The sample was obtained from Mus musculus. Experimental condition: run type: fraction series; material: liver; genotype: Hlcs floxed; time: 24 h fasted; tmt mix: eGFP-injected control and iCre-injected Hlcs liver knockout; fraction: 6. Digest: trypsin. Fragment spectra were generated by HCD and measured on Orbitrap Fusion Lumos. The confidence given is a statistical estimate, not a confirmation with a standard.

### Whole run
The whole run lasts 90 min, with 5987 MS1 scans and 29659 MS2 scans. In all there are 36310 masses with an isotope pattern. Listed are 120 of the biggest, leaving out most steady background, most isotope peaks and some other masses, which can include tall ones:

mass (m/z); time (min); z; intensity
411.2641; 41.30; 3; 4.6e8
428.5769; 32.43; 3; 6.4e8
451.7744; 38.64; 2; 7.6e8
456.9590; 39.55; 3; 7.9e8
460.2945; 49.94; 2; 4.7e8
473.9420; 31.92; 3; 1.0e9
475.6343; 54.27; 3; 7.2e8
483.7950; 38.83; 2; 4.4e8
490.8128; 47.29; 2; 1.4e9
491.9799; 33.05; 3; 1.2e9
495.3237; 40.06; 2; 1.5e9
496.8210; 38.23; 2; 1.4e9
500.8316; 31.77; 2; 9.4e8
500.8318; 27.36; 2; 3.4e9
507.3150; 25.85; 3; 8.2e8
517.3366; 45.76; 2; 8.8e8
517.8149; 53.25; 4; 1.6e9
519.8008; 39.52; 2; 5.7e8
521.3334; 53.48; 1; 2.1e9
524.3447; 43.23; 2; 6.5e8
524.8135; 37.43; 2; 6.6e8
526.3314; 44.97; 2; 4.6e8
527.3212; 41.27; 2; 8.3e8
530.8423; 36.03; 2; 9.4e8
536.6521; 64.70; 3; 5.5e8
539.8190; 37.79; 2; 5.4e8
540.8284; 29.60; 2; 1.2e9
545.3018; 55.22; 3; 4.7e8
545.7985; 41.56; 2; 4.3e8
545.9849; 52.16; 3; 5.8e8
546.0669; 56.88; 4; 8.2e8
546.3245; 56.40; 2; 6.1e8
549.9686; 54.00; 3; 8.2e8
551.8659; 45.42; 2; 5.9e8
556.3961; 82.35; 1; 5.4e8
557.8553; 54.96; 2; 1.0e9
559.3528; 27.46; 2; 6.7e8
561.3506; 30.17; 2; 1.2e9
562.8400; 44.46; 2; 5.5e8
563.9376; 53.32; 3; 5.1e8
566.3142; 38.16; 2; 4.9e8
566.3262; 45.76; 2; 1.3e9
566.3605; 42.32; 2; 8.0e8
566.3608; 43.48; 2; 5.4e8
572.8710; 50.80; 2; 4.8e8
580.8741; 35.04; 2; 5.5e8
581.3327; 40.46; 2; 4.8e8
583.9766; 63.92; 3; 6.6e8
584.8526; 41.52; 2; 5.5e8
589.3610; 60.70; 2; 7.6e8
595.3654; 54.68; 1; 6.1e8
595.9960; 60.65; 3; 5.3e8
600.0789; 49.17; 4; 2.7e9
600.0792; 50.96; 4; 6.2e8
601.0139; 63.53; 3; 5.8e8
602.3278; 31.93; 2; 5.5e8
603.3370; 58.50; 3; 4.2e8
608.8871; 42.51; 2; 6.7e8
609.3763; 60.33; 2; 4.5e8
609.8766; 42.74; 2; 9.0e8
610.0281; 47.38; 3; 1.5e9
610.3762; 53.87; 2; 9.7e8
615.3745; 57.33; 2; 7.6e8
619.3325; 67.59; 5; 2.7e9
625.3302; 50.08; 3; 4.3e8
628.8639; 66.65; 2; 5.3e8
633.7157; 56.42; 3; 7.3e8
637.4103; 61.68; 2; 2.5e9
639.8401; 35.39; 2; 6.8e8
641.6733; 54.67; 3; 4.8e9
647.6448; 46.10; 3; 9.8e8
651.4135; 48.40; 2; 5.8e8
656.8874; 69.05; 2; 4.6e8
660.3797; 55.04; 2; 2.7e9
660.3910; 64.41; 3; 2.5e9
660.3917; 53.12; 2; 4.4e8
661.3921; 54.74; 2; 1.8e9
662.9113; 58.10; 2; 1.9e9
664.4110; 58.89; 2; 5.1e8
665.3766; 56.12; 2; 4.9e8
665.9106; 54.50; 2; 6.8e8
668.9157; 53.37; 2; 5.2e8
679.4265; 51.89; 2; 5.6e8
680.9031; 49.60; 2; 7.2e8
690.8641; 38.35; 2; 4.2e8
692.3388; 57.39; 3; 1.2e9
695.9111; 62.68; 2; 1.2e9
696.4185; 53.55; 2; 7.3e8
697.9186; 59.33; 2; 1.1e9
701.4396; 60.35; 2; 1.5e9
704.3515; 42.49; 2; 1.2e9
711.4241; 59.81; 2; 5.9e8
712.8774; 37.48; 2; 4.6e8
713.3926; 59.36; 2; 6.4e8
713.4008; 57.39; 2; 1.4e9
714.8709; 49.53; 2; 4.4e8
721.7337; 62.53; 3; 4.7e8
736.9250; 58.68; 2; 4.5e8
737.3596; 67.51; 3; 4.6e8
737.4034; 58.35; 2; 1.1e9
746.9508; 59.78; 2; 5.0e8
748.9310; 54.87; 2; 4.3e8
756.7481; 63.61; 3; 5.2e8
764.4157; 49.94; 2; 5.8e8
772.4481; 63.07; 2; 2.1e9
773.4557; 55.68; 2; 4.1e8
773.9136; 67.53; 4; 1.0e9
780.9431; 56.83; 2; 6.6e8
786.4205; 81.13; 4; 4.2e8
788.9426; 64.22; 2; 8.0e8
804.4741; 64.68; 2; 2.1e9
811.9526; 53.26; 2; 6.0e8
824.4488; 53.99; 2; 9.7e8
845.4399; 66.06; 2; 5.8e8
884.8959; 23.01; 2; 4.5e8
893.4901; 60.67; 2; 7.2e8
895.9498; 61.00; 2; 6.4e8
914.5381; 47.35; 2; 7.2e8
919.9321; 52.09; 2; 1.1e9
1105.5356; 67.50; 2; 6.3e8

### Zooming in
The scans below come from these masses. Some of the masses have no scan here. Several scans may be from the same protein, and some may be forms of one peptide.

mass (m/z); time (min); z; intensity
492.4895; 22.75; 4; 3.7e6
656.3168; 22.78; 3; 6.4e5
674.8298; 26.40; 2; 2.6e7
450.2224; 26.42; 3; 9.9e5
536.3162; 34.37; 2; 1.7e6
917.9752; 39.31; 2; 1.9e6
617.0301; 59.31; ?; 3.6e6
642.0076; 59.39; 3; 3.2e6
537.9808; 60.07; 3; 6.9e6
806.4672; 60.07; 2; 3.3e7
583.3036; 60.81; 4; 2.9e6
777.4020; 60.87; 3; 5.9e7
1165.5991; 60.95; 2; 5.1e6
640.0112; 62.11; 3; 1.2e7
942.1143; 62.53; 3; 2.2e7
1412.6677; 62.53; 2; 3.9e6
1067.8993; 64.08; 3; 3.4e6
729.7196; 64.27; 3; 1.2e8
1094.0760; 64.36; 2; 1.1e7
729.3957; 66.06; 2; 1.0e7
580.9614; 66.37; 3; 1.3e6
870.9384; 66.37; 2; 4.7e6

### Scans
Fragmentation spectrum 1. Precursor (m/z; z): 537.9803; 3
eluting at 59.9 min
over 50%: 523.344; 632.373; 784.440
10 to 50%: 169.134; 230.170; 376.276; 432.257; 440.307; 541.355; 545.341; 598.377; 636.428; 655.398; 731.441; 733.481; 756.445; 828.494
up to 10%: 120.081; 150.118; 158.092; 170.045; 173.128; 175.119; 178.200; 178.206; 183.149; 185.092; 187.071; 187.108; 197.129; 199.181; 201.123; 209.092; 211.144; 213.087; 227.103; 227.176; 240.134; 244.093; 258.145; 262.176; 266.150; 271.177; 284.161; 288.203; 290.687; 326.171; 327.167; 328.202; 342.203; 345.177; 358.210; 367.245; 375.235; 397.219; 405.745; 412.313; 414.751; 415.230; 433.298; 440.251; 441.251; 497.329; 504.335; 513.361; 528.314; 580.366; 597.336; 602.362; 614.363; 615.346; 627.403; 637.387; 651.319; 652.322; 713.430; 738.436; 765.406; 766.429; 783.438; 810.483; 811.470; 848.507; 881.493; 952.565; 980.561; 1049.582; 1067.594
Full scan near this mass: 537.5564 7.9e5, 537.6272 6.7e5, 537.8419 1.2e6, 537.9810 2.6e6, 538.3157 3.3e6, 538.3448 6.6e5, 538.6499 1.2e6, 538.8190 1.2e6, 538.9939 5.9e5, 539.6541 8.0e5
Peak annotations: 158.09 -> y1-NH3, 169.13 -> int. PV-CO, 173.13 -> int. SL-CO, 175.12 -> y1, 187.07 -> int. GE, 187.11 -> int. VS, 197.13 -> int. PV, 201.12 -> int. SL, 209.09 -> int. EP-H2O, 227.10 -> int. EP, 230.17 -> whole tag, 240.13 -> int. SLG-H2O, 244.09 -> int. GGE, 258.15 -> int. SLG, 266.15 -> int. PVS-H2O, 271.18 -> y2-NH3, 284.16 -> int. PVS, 288.20 -> y2, 326.17 -> int. EPV, 345.18 -> int. SLGS, 358.21 -> y3-NH3, 375.24 -> y3, 405.75 -> y8-H2O++, 412.31 -> a2, 414.75 -> y8++, 415.23 -> y4-NH3, 432.26 -> y4, 440.31 -> b2, 513.36 -> a3, 523.34 -> b3-H2O, 528.31 -> y5-NH3, 541.36 -> b3, 545.34 -> y5, 580.37 -> b4-H2O, 598.38 -> b4, 614.36 -> y6-H2O, 615.35 -> y6-NH3, 627.40 -> a5, 632.37 -> y6, 637.39 -> b5-H2O, 655.40 -> b5, 713.43 -> y7-H2O, 731.44 -> y7, 756.45 -> a6, 766.43 -> b6-H2O, 784.44 -> b6, 810.48 -> y8-H2O, 811.47 -> y8-NH3, 828.49 -> y8, 881.49 -> b7, 952.57 -> a8, 980.56 -> b8, 1049.58 -> b9-H2O, 1067.59 -> b9
What it could be:
1. (+229.16)-PLTGGEPVSLGSLR (prob. 0.99)

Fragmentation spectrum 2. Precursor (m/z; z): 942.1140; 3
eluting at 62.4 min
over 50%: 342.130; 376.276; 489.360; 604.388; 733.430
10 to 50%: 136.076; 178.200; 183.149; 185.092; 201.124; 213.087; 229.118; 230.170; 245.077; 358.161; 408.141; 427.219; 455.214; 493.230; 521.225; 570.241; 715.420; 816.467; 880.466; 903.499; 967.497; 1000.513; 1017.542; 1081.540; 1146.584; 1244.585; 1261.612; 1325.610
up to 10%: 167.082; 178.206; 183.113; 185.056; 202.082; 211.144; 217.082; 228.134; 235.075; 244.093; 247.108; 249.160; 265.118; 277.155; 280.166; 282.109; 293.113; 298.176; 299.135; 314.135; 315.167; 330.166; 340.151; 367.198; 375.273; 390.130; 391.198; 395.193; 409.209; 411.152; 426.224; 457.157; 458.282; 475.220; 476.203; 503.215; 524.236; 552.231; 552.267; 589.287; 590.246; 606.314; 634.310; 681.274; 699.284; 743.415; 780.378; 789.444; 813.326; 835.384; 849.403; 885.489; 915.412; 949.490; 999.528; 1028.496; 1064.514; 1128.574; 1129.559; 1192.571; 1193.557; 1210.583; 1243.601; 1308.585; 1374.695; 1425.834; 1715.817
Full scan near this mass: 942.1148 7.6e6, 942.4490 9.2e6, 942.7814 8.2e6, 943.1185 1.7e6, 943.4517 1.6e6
Peak annotations: 136.08 -> imm Y, 167.08 -> int. SP-H2O, 183.15 -> int. PL-CO, 185.09 -> int. SP, 201.12 -> a2, 202.08 -> int. NS, 211.14 -> int. PL, 213.09 -> int. PD, 217.08 -> int. DE-CO, 228.13 -> int. LN, 229.12 -> b2, 230.17 -> whole tag, 235.08 -> int. SM(+15.99), 244.09 -> int. EN, 245.08 -> int. DE, 249.16 -> int. YL-CO, 265.12 -> int. EY-CO, 277.16 -> int. YL, 280.17 -> int. SPL-H2O, 293.11 -> int. EY, 298.18 -> int. SPL, 299.14 -> int. NSP, 315.17 -> int. LNS, 330.17 -> a3, 340.15 -> b3-H2O, 342.13 -> int. PDE, 358.16 -> b3, 376.28 -> y1, 390.13 -> int. DEY-H2O, 391.20 -> int. YLN, 408.14 -> int. DEY, 455.21 -> int. LPDE, 489.36 -> y2, 493.23 -> a4, 503.22 -> b4-H2O, 521.23 -> b4, 552.27 -> int. PLPDE, 570.24 -> int. PDEID, 604.39 -> y3, 606.31 -> a5, 634.31 -> b5, 699.28 -> int. PDEIDE, 715.42 -> y4-H2O, 733.43 -> y4, 816.47 -> y5-CH4SO, 835.38 -> b7, 880.47 -> y5, 903.50 -> y6-CH4SO, 915.41 -> b8-NH3, 949.49 -> y6-H2O, 967.50 -> y6, 1017.54 -> y7-CH4SO, 1028.50 -> b9-NH3, 1064.51 -> y7-NH3, 1081.54 -> y7, 1146.58 -> y8-CH4SO, 1192.57 -> y8-H2O, 1193.56 -> y8-NH3, 1210.58 -> y8, 1261.61 -> y9-CH4SO, 1308.59 -> y9-NH3, 1325.61 -> y9, 1374.70 -> y10-CH4SO, 1715.82 -> y13-CH4SO
What it could be:
1. LDEYLNSPLPDEIDENSM(+15.99)EDIK(+229.16) (prob. 0.99)

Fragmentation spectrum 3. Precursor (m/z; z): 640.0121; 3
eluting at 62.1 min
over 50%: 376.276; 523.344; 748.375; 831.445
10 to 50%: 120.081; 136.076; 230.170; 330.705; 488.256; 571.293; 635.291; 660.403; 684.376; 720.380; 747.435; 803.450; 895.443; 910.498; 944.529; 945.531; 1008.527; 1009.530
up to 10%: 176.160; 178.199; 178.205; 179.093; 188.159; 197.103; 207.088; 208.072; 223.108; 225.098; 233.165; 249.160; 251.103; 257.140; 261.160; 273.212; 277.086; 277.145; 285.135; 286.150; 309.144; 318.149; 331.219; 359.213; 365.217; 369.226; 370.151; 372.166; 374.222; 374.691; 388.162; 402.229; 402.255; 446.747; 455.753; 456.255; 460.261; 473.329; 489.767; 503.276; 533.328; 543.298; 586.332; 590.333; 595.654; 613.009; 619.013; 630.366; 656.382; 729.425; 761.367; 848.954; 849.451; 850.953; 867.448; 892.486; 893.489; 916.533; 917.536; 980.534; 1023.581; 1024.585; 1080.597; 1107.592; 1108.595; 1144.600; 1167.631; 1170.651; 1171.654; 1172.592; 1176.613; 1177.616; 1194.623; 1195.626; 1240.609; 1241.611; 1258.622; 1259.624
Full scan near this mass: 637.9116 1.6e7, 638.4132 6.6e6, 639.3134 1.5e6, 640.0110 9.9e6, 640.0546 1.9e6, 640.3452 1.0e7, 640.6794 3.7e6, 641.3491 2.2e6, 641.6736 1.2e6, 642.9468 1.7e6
Peak annotations: 120.08 -> imm F, 136.08 -> imm Y, 197.10 -> int. SH-CO, 207.09 -> int. SH-H2O, 223.11 -> int. YS-CO, 225.10 -> int. SH, 230.17 -> whole tag, 233.17 -> int. LF-CO, 251.10 -> int. YS, 257.14 -> int. HF-CO, 261.16 -> int. LF, 277.09 -> int. EM(+15.99), 285.14 -> int. HF, 330.71 -> y3++, 331.22 -> a1, 359.21 -> b1, 365.22 -> y4-H2O++, 370.15 -> int. YSH-H2O, 372.17 -> int. SHF, 374.22 -> y4++, 376.28 -> y1, 388.16 -> int. YSH, 446.75 -> y5-H2O++, 455.75 -> y5++, 460.26 -> a2, 488.26 -> b2, 523.34 -> y2, 571.29 -> b3-CH4SO, 635.29 -> b3, 660.40 -> y3, 684.38 -> b4-CH4SO, 720.38 -> a4, 729.43 -> y4-H2O, 747.44 -> y4, 748.38 -> b4, 831.45 -> b5-CH4SO, 867.45 -> a5, 892.49 -> y5-H2O, 895.44 -> b5, 910.50 -> y5, 944.53 -> b6-CH4SO, 945.53 -> b6-CH4SO isotope, 980.53 -> a6, 1008.53 -> b6, 1009.53 -> b6 isotope, 1023.58 -> y6, 1024.59 -> y6 isotope, 1107.59 -> b7-CH4SO, 1170.65 -> y7, 1194.62 -> b8-CH4SO, 1240.61 -> b8-H2O, 1258.62 -> b8
What it could be:
1. (+229.16)-EEM(+15.99)LFIYSHFK(+229.16) (prob. 0.99)

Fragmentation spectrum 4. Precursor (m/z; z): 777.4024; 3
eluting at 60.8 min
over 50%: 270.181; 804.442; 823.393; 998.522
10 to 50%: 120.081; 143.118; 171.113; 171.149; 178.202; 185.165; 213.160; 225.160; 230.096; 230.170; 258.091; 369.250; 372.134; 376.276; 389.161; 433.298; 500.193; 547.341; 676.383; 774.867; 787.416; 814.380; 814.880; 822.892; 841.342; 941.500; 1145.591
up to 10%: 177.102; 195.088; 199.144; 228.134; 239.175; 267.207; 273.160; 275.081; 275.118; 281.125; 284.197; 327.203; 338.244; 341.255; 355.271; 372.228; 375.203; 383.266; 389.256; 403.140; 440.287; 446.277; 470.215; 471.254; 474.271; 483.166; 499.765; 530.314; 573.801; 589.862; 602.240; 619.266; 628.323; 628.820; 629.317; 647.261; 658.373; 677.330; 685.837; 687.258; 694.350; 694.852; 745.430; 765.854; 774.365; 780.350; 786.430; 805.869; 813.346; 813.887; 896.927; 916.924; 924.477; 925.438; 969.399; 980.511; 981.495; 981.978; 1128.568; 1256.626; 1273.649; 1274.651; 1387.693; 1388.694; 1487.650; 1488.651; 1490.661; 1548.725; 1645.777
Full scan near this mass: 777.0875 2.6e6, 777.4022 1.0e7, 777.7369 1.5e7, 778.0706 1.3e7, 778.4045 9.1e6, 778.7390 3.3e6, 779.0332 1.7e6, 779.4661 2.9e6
Peak annotations: 120.08 -> imm F, 143.12 -> a2, 171.11 -> b2, 171.15 -> int. VV-CO, 185.17 -> int. LV-CO, 195.09 -> int. GH, 199.14 -> int. VV, 213.16 -> int. LV, 230.10 -> int. PC(+57.02)-CO, 230.17 -> whole tag, 258.09 -> int. PC(+57.02), 270.18 -> b3, 275.08 -> int. C(+57.02)N, 341.26 -> a4, 369.25 -> b4, 372.13 -> int. PC(+57.02)N, 376.28 -> y1, 403.14 -> int. C(+57.02)NQ, 433.30 -> y2, 470.22 -> int. QFGH, 471.25 -> y6++, 499.77 -> y7++, 500.19 -> int. PC(+57.02)NQ, 530.31 -> y3-NH3, 547.34 -> y3, 628.32 -> y9-H2O++, 628.82 -> y9-NH3++, 629.32 -> y9-NH3++ isotope, 647.26 -> int. PC(+57.02)NQF, 658.37 -> y4-H2O, 676.38 -> y4, 685.84 -> y10-NH3++, 694.35 -> y10++, 694.85 -> y10++ isotope, 765.85 -> y11-NH3++, 774.37 -> y11++, 774.87 -> y11++ isotope, 786.43 -> y5-H2O, 787.42 -> y5-NH3, 804.44 -> y5, 813.89 -> y12-H2O++, 814.38 -> y12-NH3++, 814.88 -> y12-NH3++ isotope, 822.89 -> y12++, 823.39 -> y12++ isotope, 924.48 -> y6-NH3, 941.50 -> y6, 980.51 -> y7-H2O, 998.52 -> y7, 1128.57 -> y8-NH3, 1145.59 -> y8, 1256.63 -> y9-NH3, 1273.65 -> y9, 1387.69 -> y10, 1388.69 -> y10 isotope
What it could be:
1. GLVVLGFPC(+57.02)NQFGHQENGK(+229.16) (prob. 0.99)

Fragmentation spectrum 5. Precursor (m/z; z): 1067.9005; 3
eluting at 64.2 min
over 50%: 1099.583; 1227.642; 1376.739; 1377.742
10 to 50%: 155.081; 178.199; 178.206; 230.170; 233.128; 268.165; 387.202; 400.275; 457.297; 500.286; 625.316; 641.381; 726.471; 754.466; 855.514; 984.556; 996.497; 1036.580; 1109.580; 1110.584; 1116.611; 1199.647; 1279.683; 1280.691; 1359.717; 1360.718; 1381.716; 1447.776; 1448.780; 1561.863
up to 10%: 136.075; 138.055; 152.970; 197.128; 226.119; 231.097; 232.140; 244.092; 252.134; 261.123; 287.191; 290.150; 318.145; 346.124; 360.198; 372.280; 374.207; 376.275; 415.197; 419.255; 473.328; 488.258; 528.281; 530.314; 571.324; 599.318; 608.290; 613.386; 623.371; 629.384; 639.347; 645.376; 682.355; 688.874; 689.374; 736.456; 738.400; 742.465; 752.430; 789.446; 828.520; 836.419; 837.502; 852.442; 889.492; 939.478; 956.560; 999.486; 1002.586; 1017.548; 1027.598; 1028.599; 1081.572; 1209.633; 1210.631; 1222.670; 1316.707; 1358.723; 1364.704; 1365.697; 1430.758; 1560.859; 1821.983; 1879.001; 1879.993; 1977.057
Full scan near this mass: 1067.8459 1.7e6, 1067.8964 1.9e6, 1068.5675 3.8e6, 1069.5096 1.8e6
Peak annotations: 136.08 -> imm Y, 155.08 -> int. GP, 226.12 -> int. QP, 230.17 -> whole tag, 231.10 -> int. TE, 232.14 -> y2, 233.13 -> int. PY-CO, 244.09 -> int. DQ, 252.13 -> int. PGP, 261.12 -> int. PY, 268.17 -> int. LGP, 287.19 -> b1, 318.15 -> int. GPY, 346.12 -> int. TED, 360.20 -> y3, 372.28 -> a2, 374.21 -> int. PYL, 400.28 -> b2, 415.20 -> int. PGPY, 457.30 -> b3, 488.26 -> y4, 528.28 -> int. PGPYL, 599.32 -> int. PGPYLA, 608.29 -> y5-NH3, 613.39 -> a5, 623.37 -> b5-H2O, 625.32 -> y5, 641.38 -> b5, 688.87 -> y13++, 689.37 -> y13++ isotope, 726.47 -> a6, 736.46 -> b6-H2O, 738.40 -> y6, 754.47 -> b6, 837.50 -> b7-H2O, 852.44 -> y7, 855.51 -> b7, 939.48 -> y8, 956.56 -> a8, 984.56 -> b8, 996.50 -> y9, 1081.57 -> b9-H2O, 1099.58 -> b9, 1109.58 -> y10, 1110.58 -> y10 isotope, 1199.65 -> a10, 1209.63 -> b10-H2O, 1210.63 -> b10-H2O isotope, 1222.67 -> y11, 1227.64 -> b10, 1279.68 -> y12, 1280.69 -> y12 isotope, 1358.72 -> y13-H2O, 1359.72 -> y13-NH3, 1360.72 -> y13-NH3 isotope, 1376.74 -> y13, 1377.74 -> y13 isotope, 1381.72 -> b12, 1430.76 -> y14-NH3, 1447.78 -> y14, 1448.78 -> y14 isotope, 1560.86 -> y15
What it could be:
1. (+229.16)-GLGPSLTEDQPGPYLAPGLLGSNIHQQGR (prob. 0.99)

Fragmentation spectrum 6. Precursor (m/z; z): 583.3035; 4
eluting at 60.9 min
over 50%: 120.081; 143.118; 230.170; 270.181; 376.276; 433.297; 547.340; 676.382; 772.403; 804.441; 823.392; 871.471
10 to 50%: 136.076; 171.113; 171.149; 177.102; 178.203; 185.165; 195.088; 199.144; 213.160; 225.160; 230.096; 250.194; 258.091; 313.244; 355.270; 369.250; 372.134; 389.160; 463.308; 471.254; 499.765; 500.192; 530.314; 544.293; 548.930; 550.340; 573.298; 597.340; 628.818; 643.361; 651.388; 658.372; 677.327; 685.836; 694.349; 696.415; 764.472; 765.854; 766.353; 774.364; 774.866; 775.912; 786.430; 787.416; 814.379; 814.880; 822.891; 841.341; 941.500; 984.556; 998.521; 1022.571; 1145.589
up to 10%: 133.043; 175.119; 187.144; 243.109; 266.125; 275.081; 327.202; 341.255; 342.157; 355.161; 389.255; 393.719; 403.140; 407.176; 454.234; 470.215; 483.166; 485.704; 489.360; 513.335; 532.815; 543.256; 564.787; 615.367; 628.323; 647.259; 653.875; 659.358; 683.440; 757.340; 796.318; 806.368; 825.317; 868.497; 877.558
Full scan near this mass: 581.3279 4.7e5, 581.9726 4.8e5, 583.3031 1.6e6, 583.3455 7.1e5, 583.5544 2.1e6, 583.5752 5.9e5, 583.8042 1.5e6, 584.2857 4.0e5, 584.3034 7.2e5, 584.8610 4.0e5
The same neutral mass as scan 4, at another charge and at about the same time. Shared peaks include scan 4's y6, y6++, y7, y7++, y8, y10++, y11++ and y12++.
Peak annotations: 120.08 -> imm F, 133.04 -> imm C(cam), 143.12 -> a2, 171.11 -> b2, 171.15 -> int. VV-CO, 185.17 -> int. LV-CO, 195.09 -> int. GH, 199.14 -> int. VV, 213.16 -> int. LV, 230.10 -> int. PC(+57.02)-CO, 230.17 -> whole tag, 243.11 -> int. NQ, 258.09 -> int. PC(+57.02), 266.13 -> int. HQ, 270.18 -> b3, 275.08 -> int. C(+57.02)N, 341.26 -> a4, 342.16 -> int. FGH, 369.25 -> b4, 372.13 -> int. PC(+57.02)N, 376.28 -> y1, 393.72 -> y5-H2O++, 403.14 -> int. C(+57.02)NQ, 433.30 -> y2, 470.22 -> int. QFGH, 471.25 -> y6++, 499.77 -> y7++, 500.19 -> int. PC(+57.02)NQ, 530.31 -> y3-NH3, 547.34 -> y3, 548.93 -> y12+++, 564.79 -> y8-NH3++, 573.30 -> y8++, 628.32 -> y9-H2O++, 628.82 -> y9-NH3++, 647.26 -> int. PC(+57.02)NQF, 658.37 -> y4-H2O, 659.36 -> y4-NH3, 676.38 -> y4, 685.84 -> y10-NH3++, 694.35 -> y10++, 765.85 -> y11-NH3++, 774.36 -> y11++, 774.87 -> y11++ isotope, 786.43 -> y5-H2O, 787.42 -> y5-NH3, 804.44 -> y5, 814.38 -> y12-NH3++, 814.88 -> y12-NH3++ isotope, 822.89 -> y12++, 823.39 -> y12++ isotope, 941.50 -> y6, 998.52 -> y7, 1145.59 -> y8
What it could be:
1. GLVVLGFPC(+57.02)NQFGHQENGK(+229.16) (prob. 0.99)

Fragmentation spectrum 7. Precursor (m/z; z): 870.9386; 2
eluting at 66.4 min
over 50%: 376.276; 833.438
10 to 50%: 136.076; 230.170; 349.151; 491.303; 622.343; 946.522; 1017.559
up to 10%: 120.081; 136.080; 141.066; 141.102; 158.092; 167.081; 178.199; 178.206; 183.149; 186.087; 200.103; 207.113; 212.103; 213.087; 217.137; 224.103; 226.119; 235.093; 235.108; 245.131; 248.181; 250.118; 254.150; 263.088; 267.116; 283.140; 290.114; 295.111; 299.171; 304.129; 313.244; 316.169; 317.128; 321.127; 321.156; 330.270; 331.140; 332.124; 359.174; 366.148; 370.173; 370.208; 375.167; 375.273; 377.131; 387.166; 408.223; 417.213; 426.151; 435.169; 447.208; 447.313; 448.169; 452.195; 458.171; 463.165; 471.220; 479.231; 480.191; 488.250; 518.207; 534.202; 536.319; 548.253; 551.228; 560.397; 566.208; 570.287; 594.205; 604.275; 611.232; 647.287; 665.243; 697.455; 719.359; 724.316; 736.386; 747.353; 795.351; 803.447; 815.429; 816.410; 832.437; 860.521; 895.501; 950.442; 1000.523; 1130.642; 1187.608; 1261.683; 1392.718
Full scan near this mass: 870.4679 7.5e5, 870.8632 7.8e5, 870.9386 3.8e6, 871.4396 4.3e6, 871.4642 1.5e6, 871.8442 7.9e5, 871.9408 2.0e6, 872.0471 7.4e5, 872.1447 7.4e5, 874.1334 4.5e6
Peak annotations: 136.08 -> imm Y, 158.09 -> a2, 186.09 -> b2, 207.11 -> int. AY-CO, 212.10 -> int. PN, 217.14 -> int. MI-CO, 230.17 -> whole tag, 235.09 -> int. MM-CO, 235.11 -> int. AY, 245.13 -> int. MI, 263.09 -> int. MM, 267.12 -> int. YM-CO, 295.11 -> int. YM, 316.17 -> int. MIA, 321.16 -> a3, 331.14 -> b3-H2O, 332.12 -> b3-NH3, 349.15 -> b3, 366.15 -> int. AYM, 376.28 -> y1, 426.15 -> int. YMM, 447.21 -> int. MMIA, 452.20 -> a4, 458.17 -> int. PNMD, 463.17 -> b4-NH3, 480.19 -> b4, 491.30 -> y2, 594.21 -> b5-NH3, 611.23 -> b5, 622.34 -> y3, 719.36 -> y4-NH3, 724.32 -> b6, 736.39 -> y4, 795.35 -> b7, 815.43 -> y5-H2O, 816.41 -> y5-NH3, 833.44 -> y5, 946.52 -> y6, 1017.56 -> y7, 1130.64 -> y8, 1261.68 -> y9, 1392.72 -> y10
What it could be:
1. NAYMMIALPNMDK(+229.16) (prob. 0.99)

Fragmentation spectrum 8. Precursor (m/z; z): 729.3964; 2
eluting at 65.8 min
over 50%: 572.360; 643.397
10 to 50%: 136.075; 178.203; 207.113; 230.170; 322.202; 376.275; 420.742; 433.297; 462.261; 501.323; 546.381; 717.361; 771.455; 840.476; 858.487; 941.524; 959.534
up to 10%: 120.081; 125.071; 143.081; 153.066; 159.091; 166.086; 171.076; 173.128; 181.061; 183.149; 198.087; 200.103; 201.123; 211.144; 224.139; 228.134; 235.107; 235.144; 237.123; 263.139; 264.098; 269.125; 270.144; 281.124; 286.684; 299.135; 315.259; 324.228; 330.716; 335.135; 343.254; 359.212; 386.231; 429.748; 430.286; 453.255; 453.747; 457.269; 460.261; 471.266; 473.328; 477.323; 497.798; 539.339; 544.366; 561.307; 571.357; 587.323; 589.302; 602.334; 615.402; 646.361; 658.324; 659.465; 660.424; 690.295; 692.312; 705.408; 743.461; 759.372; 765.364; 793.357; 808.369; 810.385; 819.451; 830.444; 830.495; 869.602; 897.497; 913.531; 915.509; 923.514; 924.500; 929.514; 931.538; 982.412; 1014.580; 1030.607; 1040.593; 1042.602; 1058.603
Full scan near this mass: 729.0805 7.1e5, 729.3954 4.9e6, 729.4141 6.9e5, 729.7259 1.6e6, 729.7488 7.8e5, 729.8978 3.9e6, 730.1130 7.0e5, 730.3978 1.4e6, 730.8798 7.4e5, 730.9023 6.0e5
Peak annotations: 120.08 -> imm F, 136.08 -> imm Y, 143.08 -> int. AA, 166.09 -> y1, 173.13 -> int. TV-CO, 200.10 -> int. AQ, 201.12 -> int. TV, 207.11 -> int. YA-CO, 230.17 -> whole tag, 235.11 -> int. YA, 235.14 -> int. VY-CO, 237.12 -> y2, 263.14 -> int. VY, 315.26 -> a1, 343.25 -> b1, 430.29 -> b2, 473.33 -> a3, 501.32 -> b3, 544.37 -> a4, 572.36 -> b4, 615.40 -> a5, 643.40 -> b5, 743.46 -> a6, 771.46 -> b6, 830.50 -> a7, 840.48 -> b7-H2O, 858.49 -> b7, 931.54 -> a8, 941.52 -> b8-H2O, 959.53 -> b8, 1030.61 -> a9, 1040.59 -> b9-H2O, 1058.60 -> b9
What it could be:
1. (+229.16)-LSAAAQSTVYAF (prob. 0.99)

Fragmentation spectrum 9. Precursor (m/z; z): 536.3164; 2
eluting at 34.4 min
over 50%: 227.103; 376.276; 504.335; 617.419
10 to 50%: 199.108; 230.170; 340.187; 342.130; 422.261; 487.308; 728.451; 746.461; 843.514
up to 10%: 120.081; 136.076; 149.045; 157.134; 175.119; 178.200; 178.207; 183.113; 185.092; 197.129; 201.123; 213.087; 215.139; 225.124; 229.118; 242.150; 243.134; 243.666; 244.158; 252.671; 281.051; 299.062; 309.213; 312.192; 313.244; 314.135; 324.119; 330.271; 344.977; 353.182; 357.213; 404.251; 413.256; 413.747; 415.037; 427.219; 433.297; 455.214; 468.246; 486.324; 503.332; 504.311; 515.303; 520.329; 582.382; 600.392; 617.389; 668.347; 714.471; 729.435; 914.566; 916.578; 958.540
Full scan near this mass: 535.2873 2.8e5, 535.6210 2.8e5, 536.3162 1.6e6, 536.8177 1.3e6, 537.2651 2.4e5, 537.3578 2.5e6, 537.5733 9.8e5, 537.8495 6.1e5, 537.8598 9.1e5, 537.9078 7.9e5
Peak annotations: 215.14 -> a2, 225.12 -> b2-H2O, 230.17 -> whole tag, 243.13 -> b2, 312.19 -> a3, 340.19 -> b3, 376.28 -> y1, 486.32 -> y2-H2O, 487.31 -> y2-NH3, 504.34 -> y2
What it could be:
1. EIPVEQK(+229.16) (prob. 0.85)

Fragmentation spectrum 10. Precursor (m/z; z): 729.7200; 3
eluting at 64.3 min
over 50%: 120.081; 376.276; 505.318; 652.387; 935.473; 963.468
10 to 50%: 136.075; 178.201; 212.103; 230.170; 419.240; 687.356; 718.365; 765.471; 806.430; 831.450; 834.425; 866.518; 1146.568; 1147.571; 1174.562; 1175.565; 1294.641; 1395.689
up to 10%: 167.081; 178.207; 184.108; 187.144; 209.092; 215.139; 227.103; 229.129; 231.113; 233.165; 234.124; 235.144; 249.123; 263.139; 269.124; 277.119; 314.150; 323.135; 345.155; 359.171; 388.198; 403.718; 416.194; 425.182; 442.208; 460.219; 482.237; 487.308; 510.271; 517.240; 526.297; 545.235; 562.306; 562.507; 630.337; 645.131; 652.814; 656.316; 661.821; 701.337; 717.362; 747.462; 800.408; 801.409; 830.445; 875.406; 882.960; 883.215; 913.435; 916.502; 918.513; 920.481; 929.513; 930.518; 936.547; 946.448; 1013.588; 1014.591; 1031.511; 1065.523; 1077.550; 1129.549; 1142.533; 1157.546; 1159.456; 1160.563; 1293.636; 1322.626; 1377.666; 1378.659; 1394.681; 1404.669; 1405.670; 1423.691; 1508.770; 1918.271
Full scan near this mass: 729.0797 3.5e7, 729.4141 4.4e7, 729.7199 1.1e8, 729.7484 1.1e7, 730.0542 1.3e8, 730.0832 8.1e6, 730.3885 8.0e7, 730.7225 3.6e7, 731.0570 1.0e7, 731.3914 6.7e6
Peak annotations: 120.08 -> imm F, 136.08 -> imm Y, 184.11 -> int. PN-CO, 187.14 -> int. TL-CO, 209.09 -> int. EP-H2O, 212.10 -> int. PN, 215.14 -> int. TL, 227.10 -> int. EP, 230.17 -> whole tag, 231.11 -> int. FT-H2O, 235.14 -> a2, 249.12 -> int. FT, 263.14 -> b2, 269.12 -> int. PGGG, 277.12 -> int. FE, 359.17 -> int. PNF, 376.28 -> y1, 416.19 -> int. PGGGF, 419.24 -> b3, 460.22 -> int. PNFT, 482.24 -> b9++, 487.31 -> y2-H2O, 505.32 -> y2, 545.24 -> int. PGGGFE, 630.34 -> b6, 652.39 -> y3, 687.36 -> b7, 747.46 -> y4-H2O, 765.47 -> y4, 806.43 -> a8, 834.43 -> b8, 866.52 -> y5, 935.47 -> a9, 946.45 -> b9-NH3, 963.47 -> b9, 1013.59 -> y6, 1146.57 -> a11, 1147.57 -> a11 isotope, 1157.55 -> b11-NH3, 1174.56 -> b11, 1404.67 -> b13-H2O, 1405.67 -> b13-H2O isotope
What it could be:
1. YVRPGGGFEPNFTLFEK(+229.16) (prob. 0.99)

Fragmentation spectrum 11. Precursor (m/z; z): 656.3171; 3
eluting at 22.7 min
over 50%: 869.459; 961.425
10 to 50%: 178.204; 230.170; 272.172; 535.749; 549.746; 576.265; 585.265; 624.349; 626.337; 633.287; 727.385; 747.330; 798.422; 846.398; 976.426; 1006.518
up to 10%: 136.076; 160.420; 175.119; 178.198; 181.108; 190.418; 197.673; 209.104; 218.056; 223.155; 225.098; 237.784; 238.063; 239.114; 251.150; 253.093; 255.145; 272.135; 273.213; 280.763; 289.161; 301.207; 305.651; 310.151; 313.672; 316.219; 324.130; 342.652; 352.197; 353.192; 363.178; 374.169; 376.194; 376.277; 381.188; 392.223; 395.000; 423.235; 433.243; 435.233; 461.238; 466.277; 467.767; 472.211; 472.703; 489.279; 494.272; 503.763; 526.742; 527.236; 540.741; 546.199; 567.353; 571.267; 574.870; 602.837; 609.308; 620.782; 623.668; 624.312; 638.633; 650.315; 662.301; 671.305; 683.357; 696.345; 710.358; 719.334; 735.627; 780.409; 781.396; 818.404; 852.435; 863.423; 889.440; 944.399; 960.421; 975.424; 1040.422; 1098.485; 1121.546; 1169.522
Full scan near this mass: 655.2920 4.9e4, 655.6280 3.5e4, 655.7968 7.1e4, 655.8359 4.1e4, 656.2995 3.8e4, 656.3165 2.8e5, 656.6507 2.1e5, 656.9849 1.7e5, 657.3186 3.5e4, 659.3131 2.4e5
Peak annotations: 175.12 -> y1, 181.11 -> int. HA-CO, 209.10 -> int. HA, 223.16 -> int. HI-CO, 225.10 -> int. DH-CO, 230.17 -> whole tag, 239.11 -> int. TH, 251.15 -> int. HI, 253.09 -> int. DH, 272.14 -> y2-NH3, 273.21 -> a1, 289.16 -> y2, 301.21 -> b1, 310.15 -> int. ATH, 313.67 -> y5++, 324.13 -> int. DHA, 352.20 -> int. THI, 376.19 -> y3, 381.19 -> int. HAAT, 423.24 -> int. ATHI, 433.24 -> a2, 435.23 -> y8++, 461.24 -> b2, 489.28 -> y4, 503.76 -> y9++, 540.74 -> b8-H2O++, 549.75 -> b8++, 576.27 -> b3, 585.27 -> b9++, 609.31 -> y5-NH3, 620.78 -> b10++, 626.34 -> y5, 633.29 -> b4, 650.32 -> p-H2O+++, 662.30 -> b11-H2O++, 671.31 -> b11++, 696.35 -> y13++, 710.36 -> y6-NH3, 719.33 -> a5, 727.39 -> y6, 747.33 -> b5, 780.41 -> y7-H2O, 781.40 -> y7-NH3, 798.42 -> y7, 818.40 -> a6, 846.40 -> b6, 852.44 -> y8-NH3, 869.46 -> y8, 944.40 -> b7-NH3, 961.43 -> b7, 1006.52 -> y9, 1098.49 -> b8, 1121.55 -> y10, 1169.52 -> b9
What it could be:
1. (+229.16)-AC(+57.02)DGNVDHAATHISNR (prob. 0.99)

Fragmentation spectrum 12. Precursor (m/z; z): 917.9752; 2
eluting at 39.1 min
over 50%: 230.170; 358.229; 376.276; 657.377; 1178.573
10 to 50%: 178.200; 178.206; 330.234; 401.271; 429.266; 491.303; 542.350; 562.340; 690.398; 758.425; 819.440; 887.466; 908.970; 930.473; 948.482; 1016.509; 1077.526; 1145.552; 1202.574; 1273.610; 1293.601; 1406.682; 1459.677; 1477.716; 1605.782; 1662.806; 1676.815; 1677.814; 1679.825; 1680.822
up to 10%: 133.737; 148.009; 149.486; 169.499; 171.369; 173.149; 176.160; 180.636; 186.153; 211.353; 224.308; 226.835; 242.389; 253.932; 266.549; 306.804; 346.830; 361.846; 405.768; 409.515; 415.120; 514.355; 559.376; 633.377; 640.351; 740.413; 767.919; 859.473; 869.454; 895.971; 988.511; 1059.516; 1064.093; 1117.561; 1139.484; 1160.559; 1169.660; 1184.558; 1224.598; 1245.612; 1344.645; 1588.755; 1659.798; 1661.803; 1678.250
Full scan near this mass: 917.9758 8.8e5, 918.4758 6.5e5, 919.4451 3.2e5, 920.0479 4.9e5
Peak annotations: 230.17 -> whole tag, 330.23 -> a1, 358.23 -> b1, 376.28 -> y1, 401.27 -> a2, 429.27 -> b2, 491.30 -> y2, 514.36 -> a3, 542.35 -> b3, 562.34 -> y3, 633.38 -> y4, 640.35 -> b4-NH3, 657.38 -> b4, 690.40 -> y5, 740.41 -> b5-H2O, 758.43 -> b5, 819.44 -> y6, 859.47 -> a6, 869.45 -> b6-H2O, 887.47 -> b6, 908.97 -> p-H2O++, 930.47 -> y7-H2O, 948.48 -> y7, 988.51 -> a7, 1016.51 -> b7, 1059.52 -> y8-H2O, 1077.53 -> y8, 1117.56 -> a8, 1145.55 -> b8, 1160.56 -> y9-H2O, 1178.57 -> y9, 1184.56 -> b9-H2O, 1202.57 -> b9, 1245.61 -> a10, 1273.61 -> b10, 1293.60 -> y10, 1344.65 -> b11, 1406.68 -> y11, 1459.68 -> b12, 1477.72 -> y12
What it could be:
1. (+229.16)-QALDTEEEGAADK(+229.16) (prob. 0.99)

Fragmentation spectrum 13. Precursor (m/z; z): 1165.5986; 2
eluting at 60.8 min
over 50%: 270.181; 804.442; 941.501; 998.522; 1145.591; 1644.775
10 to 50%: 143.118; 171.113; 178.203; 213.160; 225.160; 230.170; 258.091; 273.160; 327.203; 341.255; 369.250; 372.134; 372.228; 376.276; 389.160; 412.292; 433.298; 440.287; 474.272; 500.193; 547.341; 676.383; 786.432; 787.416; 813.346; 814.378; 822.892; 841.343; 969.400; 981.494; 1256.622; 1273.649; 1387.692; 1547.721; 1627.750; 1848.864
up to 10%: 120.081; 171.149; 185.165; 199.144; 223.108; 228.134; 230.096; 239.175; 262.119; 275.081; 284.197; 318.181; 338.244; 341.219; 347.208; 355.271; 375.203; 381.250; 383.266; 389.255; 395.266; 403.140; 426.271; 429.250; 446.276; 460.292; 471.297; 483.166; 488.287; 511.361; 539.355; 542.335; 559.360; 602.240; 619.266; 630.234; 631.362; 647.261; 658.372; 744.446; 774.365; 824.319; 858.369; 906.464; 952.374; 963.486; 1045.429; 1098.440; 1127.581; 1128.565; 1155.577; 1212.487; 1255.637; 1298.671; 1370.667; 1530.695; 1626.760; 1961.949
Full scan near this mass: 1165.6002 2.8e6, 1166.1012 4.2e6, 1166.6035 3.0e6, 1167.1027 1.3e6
Same neutral mass as scan 6, in a different charge state and at about the same time. The peaks in common include scan 6's y3, y4, y5, y6, y7, y8, y11++ and y12++.
Peak annotations: 120.08 -> imm F, 143.12 -> a2, 171.11 -> b2, 171.15 -> int. VV-CO, 185.17 -> int. LV-CO, 199.14 -> int. VV, 213.16 -> int. LV, 230.10 -> int. PC(+57.02)-CO, 230.17 -> whole tag, 258.09 -> int. PC(+57.02), 270.18 -> b3, 275.08 -> int. C(+57.02)N, 318.18 -> int. LGF, 341.26 -> a4, 369.25 -> b4, 372.13 -> int. PC(+57.02)N, 376.28 -> y1, 403.14 -> int. C(+57.02)NQ, 433.30 -> y2, 500.19 -> int. PC(+57.02)NQ, 511.36 -> a6, 539.36 -> b6, 547.34 -> y3, 647.26 -> int. PC(+57.02)NQF, 658.37 -> y4-H2O, 676.38 -> y4, 774.37 -> y11++, 786.43 -> y5-H2O, 787.42 -> y5-NH3, 804.44 -> y5, 814.38 -> y12-NH3++, 822.89 -> y12++, 941.50 -> y6, 998.52 -> y7, 1127.58 -> y8-H2O, 1128.57 -> y8-NH3, 1145.59 -> y8, 1255.64 -> y9-H2O, 1256.62 -> y9-NH3, 1273.65 -> y9, 1370.67 -> y10-NH3, 1387.69 -> y10, 1530.70 -> y11-NH3, 1547.72 -> y11, 1626.76 -> y12-H2O, 1627.75 -> y12-NH3, 1644.78 -> y12, 1848.86 -> y14, 1961.95 -> y15
What it could be:
1. GLVVLGFPC(+57.02)NQFGHQENGK(+229.16) (prob. 0.99)

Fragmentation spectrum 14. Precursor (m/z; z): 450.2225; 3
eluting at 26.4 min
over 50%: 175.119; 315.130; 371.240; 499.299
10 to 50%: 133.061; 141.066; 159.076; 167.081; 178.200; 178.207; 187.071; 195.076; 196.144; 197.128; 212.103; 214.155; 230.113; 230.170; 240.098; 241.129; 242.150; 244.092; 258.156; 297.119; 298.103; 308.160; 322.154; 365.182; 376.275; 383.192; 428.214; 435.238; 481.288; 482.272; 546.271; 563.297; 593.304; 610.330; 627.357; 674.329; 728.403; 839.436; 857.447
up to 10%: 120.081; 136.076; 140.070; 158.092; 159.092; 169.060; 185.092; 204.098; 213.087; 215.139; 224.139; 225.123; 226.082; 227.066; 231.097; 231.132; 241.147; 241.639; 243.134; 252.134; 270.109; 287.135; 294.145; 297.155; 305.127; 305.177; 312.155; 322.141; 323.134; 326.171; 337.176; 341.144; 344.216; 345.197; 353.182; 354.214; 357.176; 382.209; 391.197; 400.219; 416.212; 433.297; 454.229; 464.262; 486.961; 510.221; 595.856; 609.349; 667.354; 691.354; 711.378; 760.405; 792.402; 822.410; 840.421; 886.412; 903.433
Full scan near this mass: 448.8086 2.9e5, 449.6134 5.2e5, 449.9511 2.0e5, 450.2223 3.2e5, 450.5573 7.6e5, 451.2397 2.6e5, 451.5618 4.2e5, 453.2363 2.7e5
Peak annotations: 158.09 -> y1-NH3, 159.08 -> a2, 169.06 -> b2-H2O, 175.12 -> y1, 187.07 -> b2, 258.16 -> y2-CH4SO, 287.14 -> a3, 297.12 -> b3-H2O, 298.10 -> b3-NH3, 305.13 -> y2-NH3, 315.13 -> b3, 322.15 -> y2, 357.18 -> int. DQI, 371.24 -> y3-CH4SO, 400.22 -> a4, 428.21 -> b4, 435.24 -> y3, 499.30 -> y4-CH4SO, 546.27 -> y4-NH3, 563.30 -> y4, 627.36 -> y5-CH4SO, 674.33 -> y5-NH3, 691.35 -> y5, 728.40 -> y6-CH4SO, 792.40 -> y6, 857.45 -> y7-CH4SO, 903.43 -> y7-H2O
What it could be:
1. ADQIETQQLM(+15.99)R (prob. 0.99)

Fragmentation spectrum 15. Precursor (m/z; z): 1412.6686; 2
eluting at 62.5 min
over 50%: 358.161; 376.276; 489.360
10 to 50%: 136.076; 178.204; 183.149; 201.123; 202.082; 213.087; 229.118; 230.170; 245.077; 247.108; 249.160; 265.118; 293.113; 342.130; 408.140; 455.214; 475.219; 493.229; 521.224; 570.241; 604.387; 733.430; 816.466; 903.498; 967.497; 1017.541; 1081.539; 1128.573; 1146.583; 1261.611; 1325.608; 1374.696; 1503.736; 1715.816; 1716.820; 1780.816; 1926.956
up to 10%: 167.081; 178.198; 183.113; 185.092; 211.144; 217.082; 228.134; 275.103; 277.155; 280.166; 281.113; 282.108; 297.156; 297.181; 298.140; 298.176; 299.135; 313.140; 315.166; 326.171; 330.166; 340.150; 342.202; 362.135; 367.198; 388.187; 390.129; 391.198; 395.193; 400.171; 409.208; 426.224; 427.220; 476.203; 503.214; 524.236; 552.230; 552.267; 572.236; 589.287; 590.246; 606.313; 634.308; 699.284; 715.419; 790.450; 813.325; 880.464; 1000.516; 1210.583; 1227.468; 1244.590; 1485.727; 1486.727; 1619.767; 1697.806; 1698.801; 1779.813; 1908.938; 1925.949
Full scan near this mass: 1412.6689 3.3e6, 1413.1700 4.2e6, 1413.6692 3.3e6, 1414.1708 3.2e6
Same neutral mass as scan 2, at another charge and at about the same time. Shared peaks include that scan's y2, y3, y4, y5, y6, y7, y8 and y9.
Peak annotations: 136.08 -> imm Y, 201.12 -> a2, 229.12 -> b2, 230.17 -> whole tag, 280.17 -> int. SPL-H2O, 297.16 -> int. LNS-H2O, 298.18 -> int. SPL, 299.14 -> int. NSP, 315.17 -> int. LNS, 326.17 -> int. LPD, 330.17 -> a3, 340.15 -> b3-H2O, 342.13 -> int. PDE, 358.16 -> b3, 376.28 -> y1, 390.13 -> int. DEY-H2O, 391.20 -> int. YLN, 408.14 -> int. DEY, 455.21 -> int. LPDE, 489.36 -> y2, 493.23 -> a4, 503.21 -> b4-H2O, 521.22 -> b4, 552.27 -> int. PLPDE, 570.24 -> int. PDEID, 604.39 -> y3, 606.31 -> a5, 634.31 -> b5, 699.28 -> int. PDEIDE, 715.42 -> y4-H2O, 733.43 -> y4, 816.47 -> y5-CH4SO, 880.46 -> y5, 903.50 -> y6-CH4SO, 967.50 -> y6, 1017.54 -> y7-CH4SO, 1081.54 -> y7, 1146.58 -> y8-CH4SO, 1210.58 -> y8, 1261.61 -> y9-CH4SO, 1325.61 -> y9, 1374.70 -> y10-CH4SO, 1503.74 -> y11-CH4SO, 1715.82 -> y13-CH4SO, 1716.82 -> y13-CH4SO isotope, 1779.81 -> y13, 1780.82 -> y13 isotope, 1925.95 -> y15-CH4SO
What it could be:
1. LDEYLNSPLPDEIDENSM(+15.99)EDIK(+229.16) (prob. 0.99)

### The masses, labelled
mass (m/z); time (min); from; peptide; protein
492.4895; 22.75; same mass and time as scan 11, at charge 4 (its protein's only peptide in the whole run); (+229.16)-AC(+57.02)DGNVDHAATHISNR; Nub1 (rests on one peptide)
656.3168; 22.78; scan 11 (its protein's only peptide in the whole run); (+229.16)-AC(+57.02)DGNVDHAATHISNR; Nub1 (rests on one peptide)
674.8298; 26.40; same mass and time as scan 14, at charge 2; ADQIETQQLM(+15.99)R; Ehd1 (or a close relative)
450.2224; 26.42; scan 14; ADQIETQQLM(+15.99)R; Ehd1 (or a close relative)
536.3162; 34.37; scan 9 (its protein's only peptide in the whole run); EIPVEQK(+229.16); Ddx21 (rests on one peptide)
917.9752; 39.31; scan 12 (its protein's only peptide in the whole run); (+229.16)-QALDTEEEGAADK(+229.16); Retreg2 (rests on one peptide)
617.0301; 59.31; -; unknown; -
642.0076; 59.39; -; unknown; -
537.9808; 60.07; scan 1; (+229.16)-PLTGGEPVSLGSLR; Gpx1
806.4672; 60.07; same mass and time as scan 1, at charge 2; (+229.16)-PLTGGEPVSLGSLR; Gpx1
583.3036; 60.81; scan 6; GLVVLGFPC(+57.02)NQFGHQENGK(+229.16); Gpx1
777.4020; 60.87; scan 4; GLVVLGFPC(+57.02)NQFGHQENGK(+229.16); Gpx1
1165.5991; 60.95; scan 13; GLVVLGFPC(+57.02)NQFGHQENGK(+229.16); Gpx1
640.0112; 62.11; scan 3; (+229.16)-EEM(+15.99)LFIYSHFK(+229.16); Dbi
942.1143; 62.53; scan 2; LDEYLNSPLPDEIDENSM(+15.99)EDIK(+229.16); Clic4
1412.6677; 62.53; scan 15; LDEYLNSPLPDEIDENSM(+15.99)EDIK(+229.16); Clic4
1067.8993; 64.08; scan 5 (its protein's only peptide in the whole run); (+229.16)-GLGPSLTEDQPGPYLAPGLLGSNIHQQGR; Bad (rests on one peptide)
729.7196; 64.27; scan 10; YVRPGGGFEPNFTLFEK(+229.16); Gpx1
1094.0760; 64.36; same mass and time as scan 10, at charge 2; YVRPGGGFEPNFTLFEK(+229.16); Gpx1
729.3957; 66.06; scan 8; (+229.16)-LSAAAQSTVYAF; Gpx1
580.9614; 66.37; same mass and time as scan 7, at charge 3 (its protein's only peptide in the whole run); NAYMMIALPNMDK(+229.16); Kmo (rests on one peptide)
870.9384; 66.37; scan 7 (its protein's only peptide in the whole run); NAYMMIALPNMDK(+229.16); Kmo (rests on one peptide)

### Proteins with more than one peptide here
- Scans 1, 4, 6, 8, 10 and 13: 4 peptides of Glutathione peroxidase 1 (Gpx1, P11352). These scans cover residues 6-17, 21-34, 68-86 and 96-112 of its 201 residues.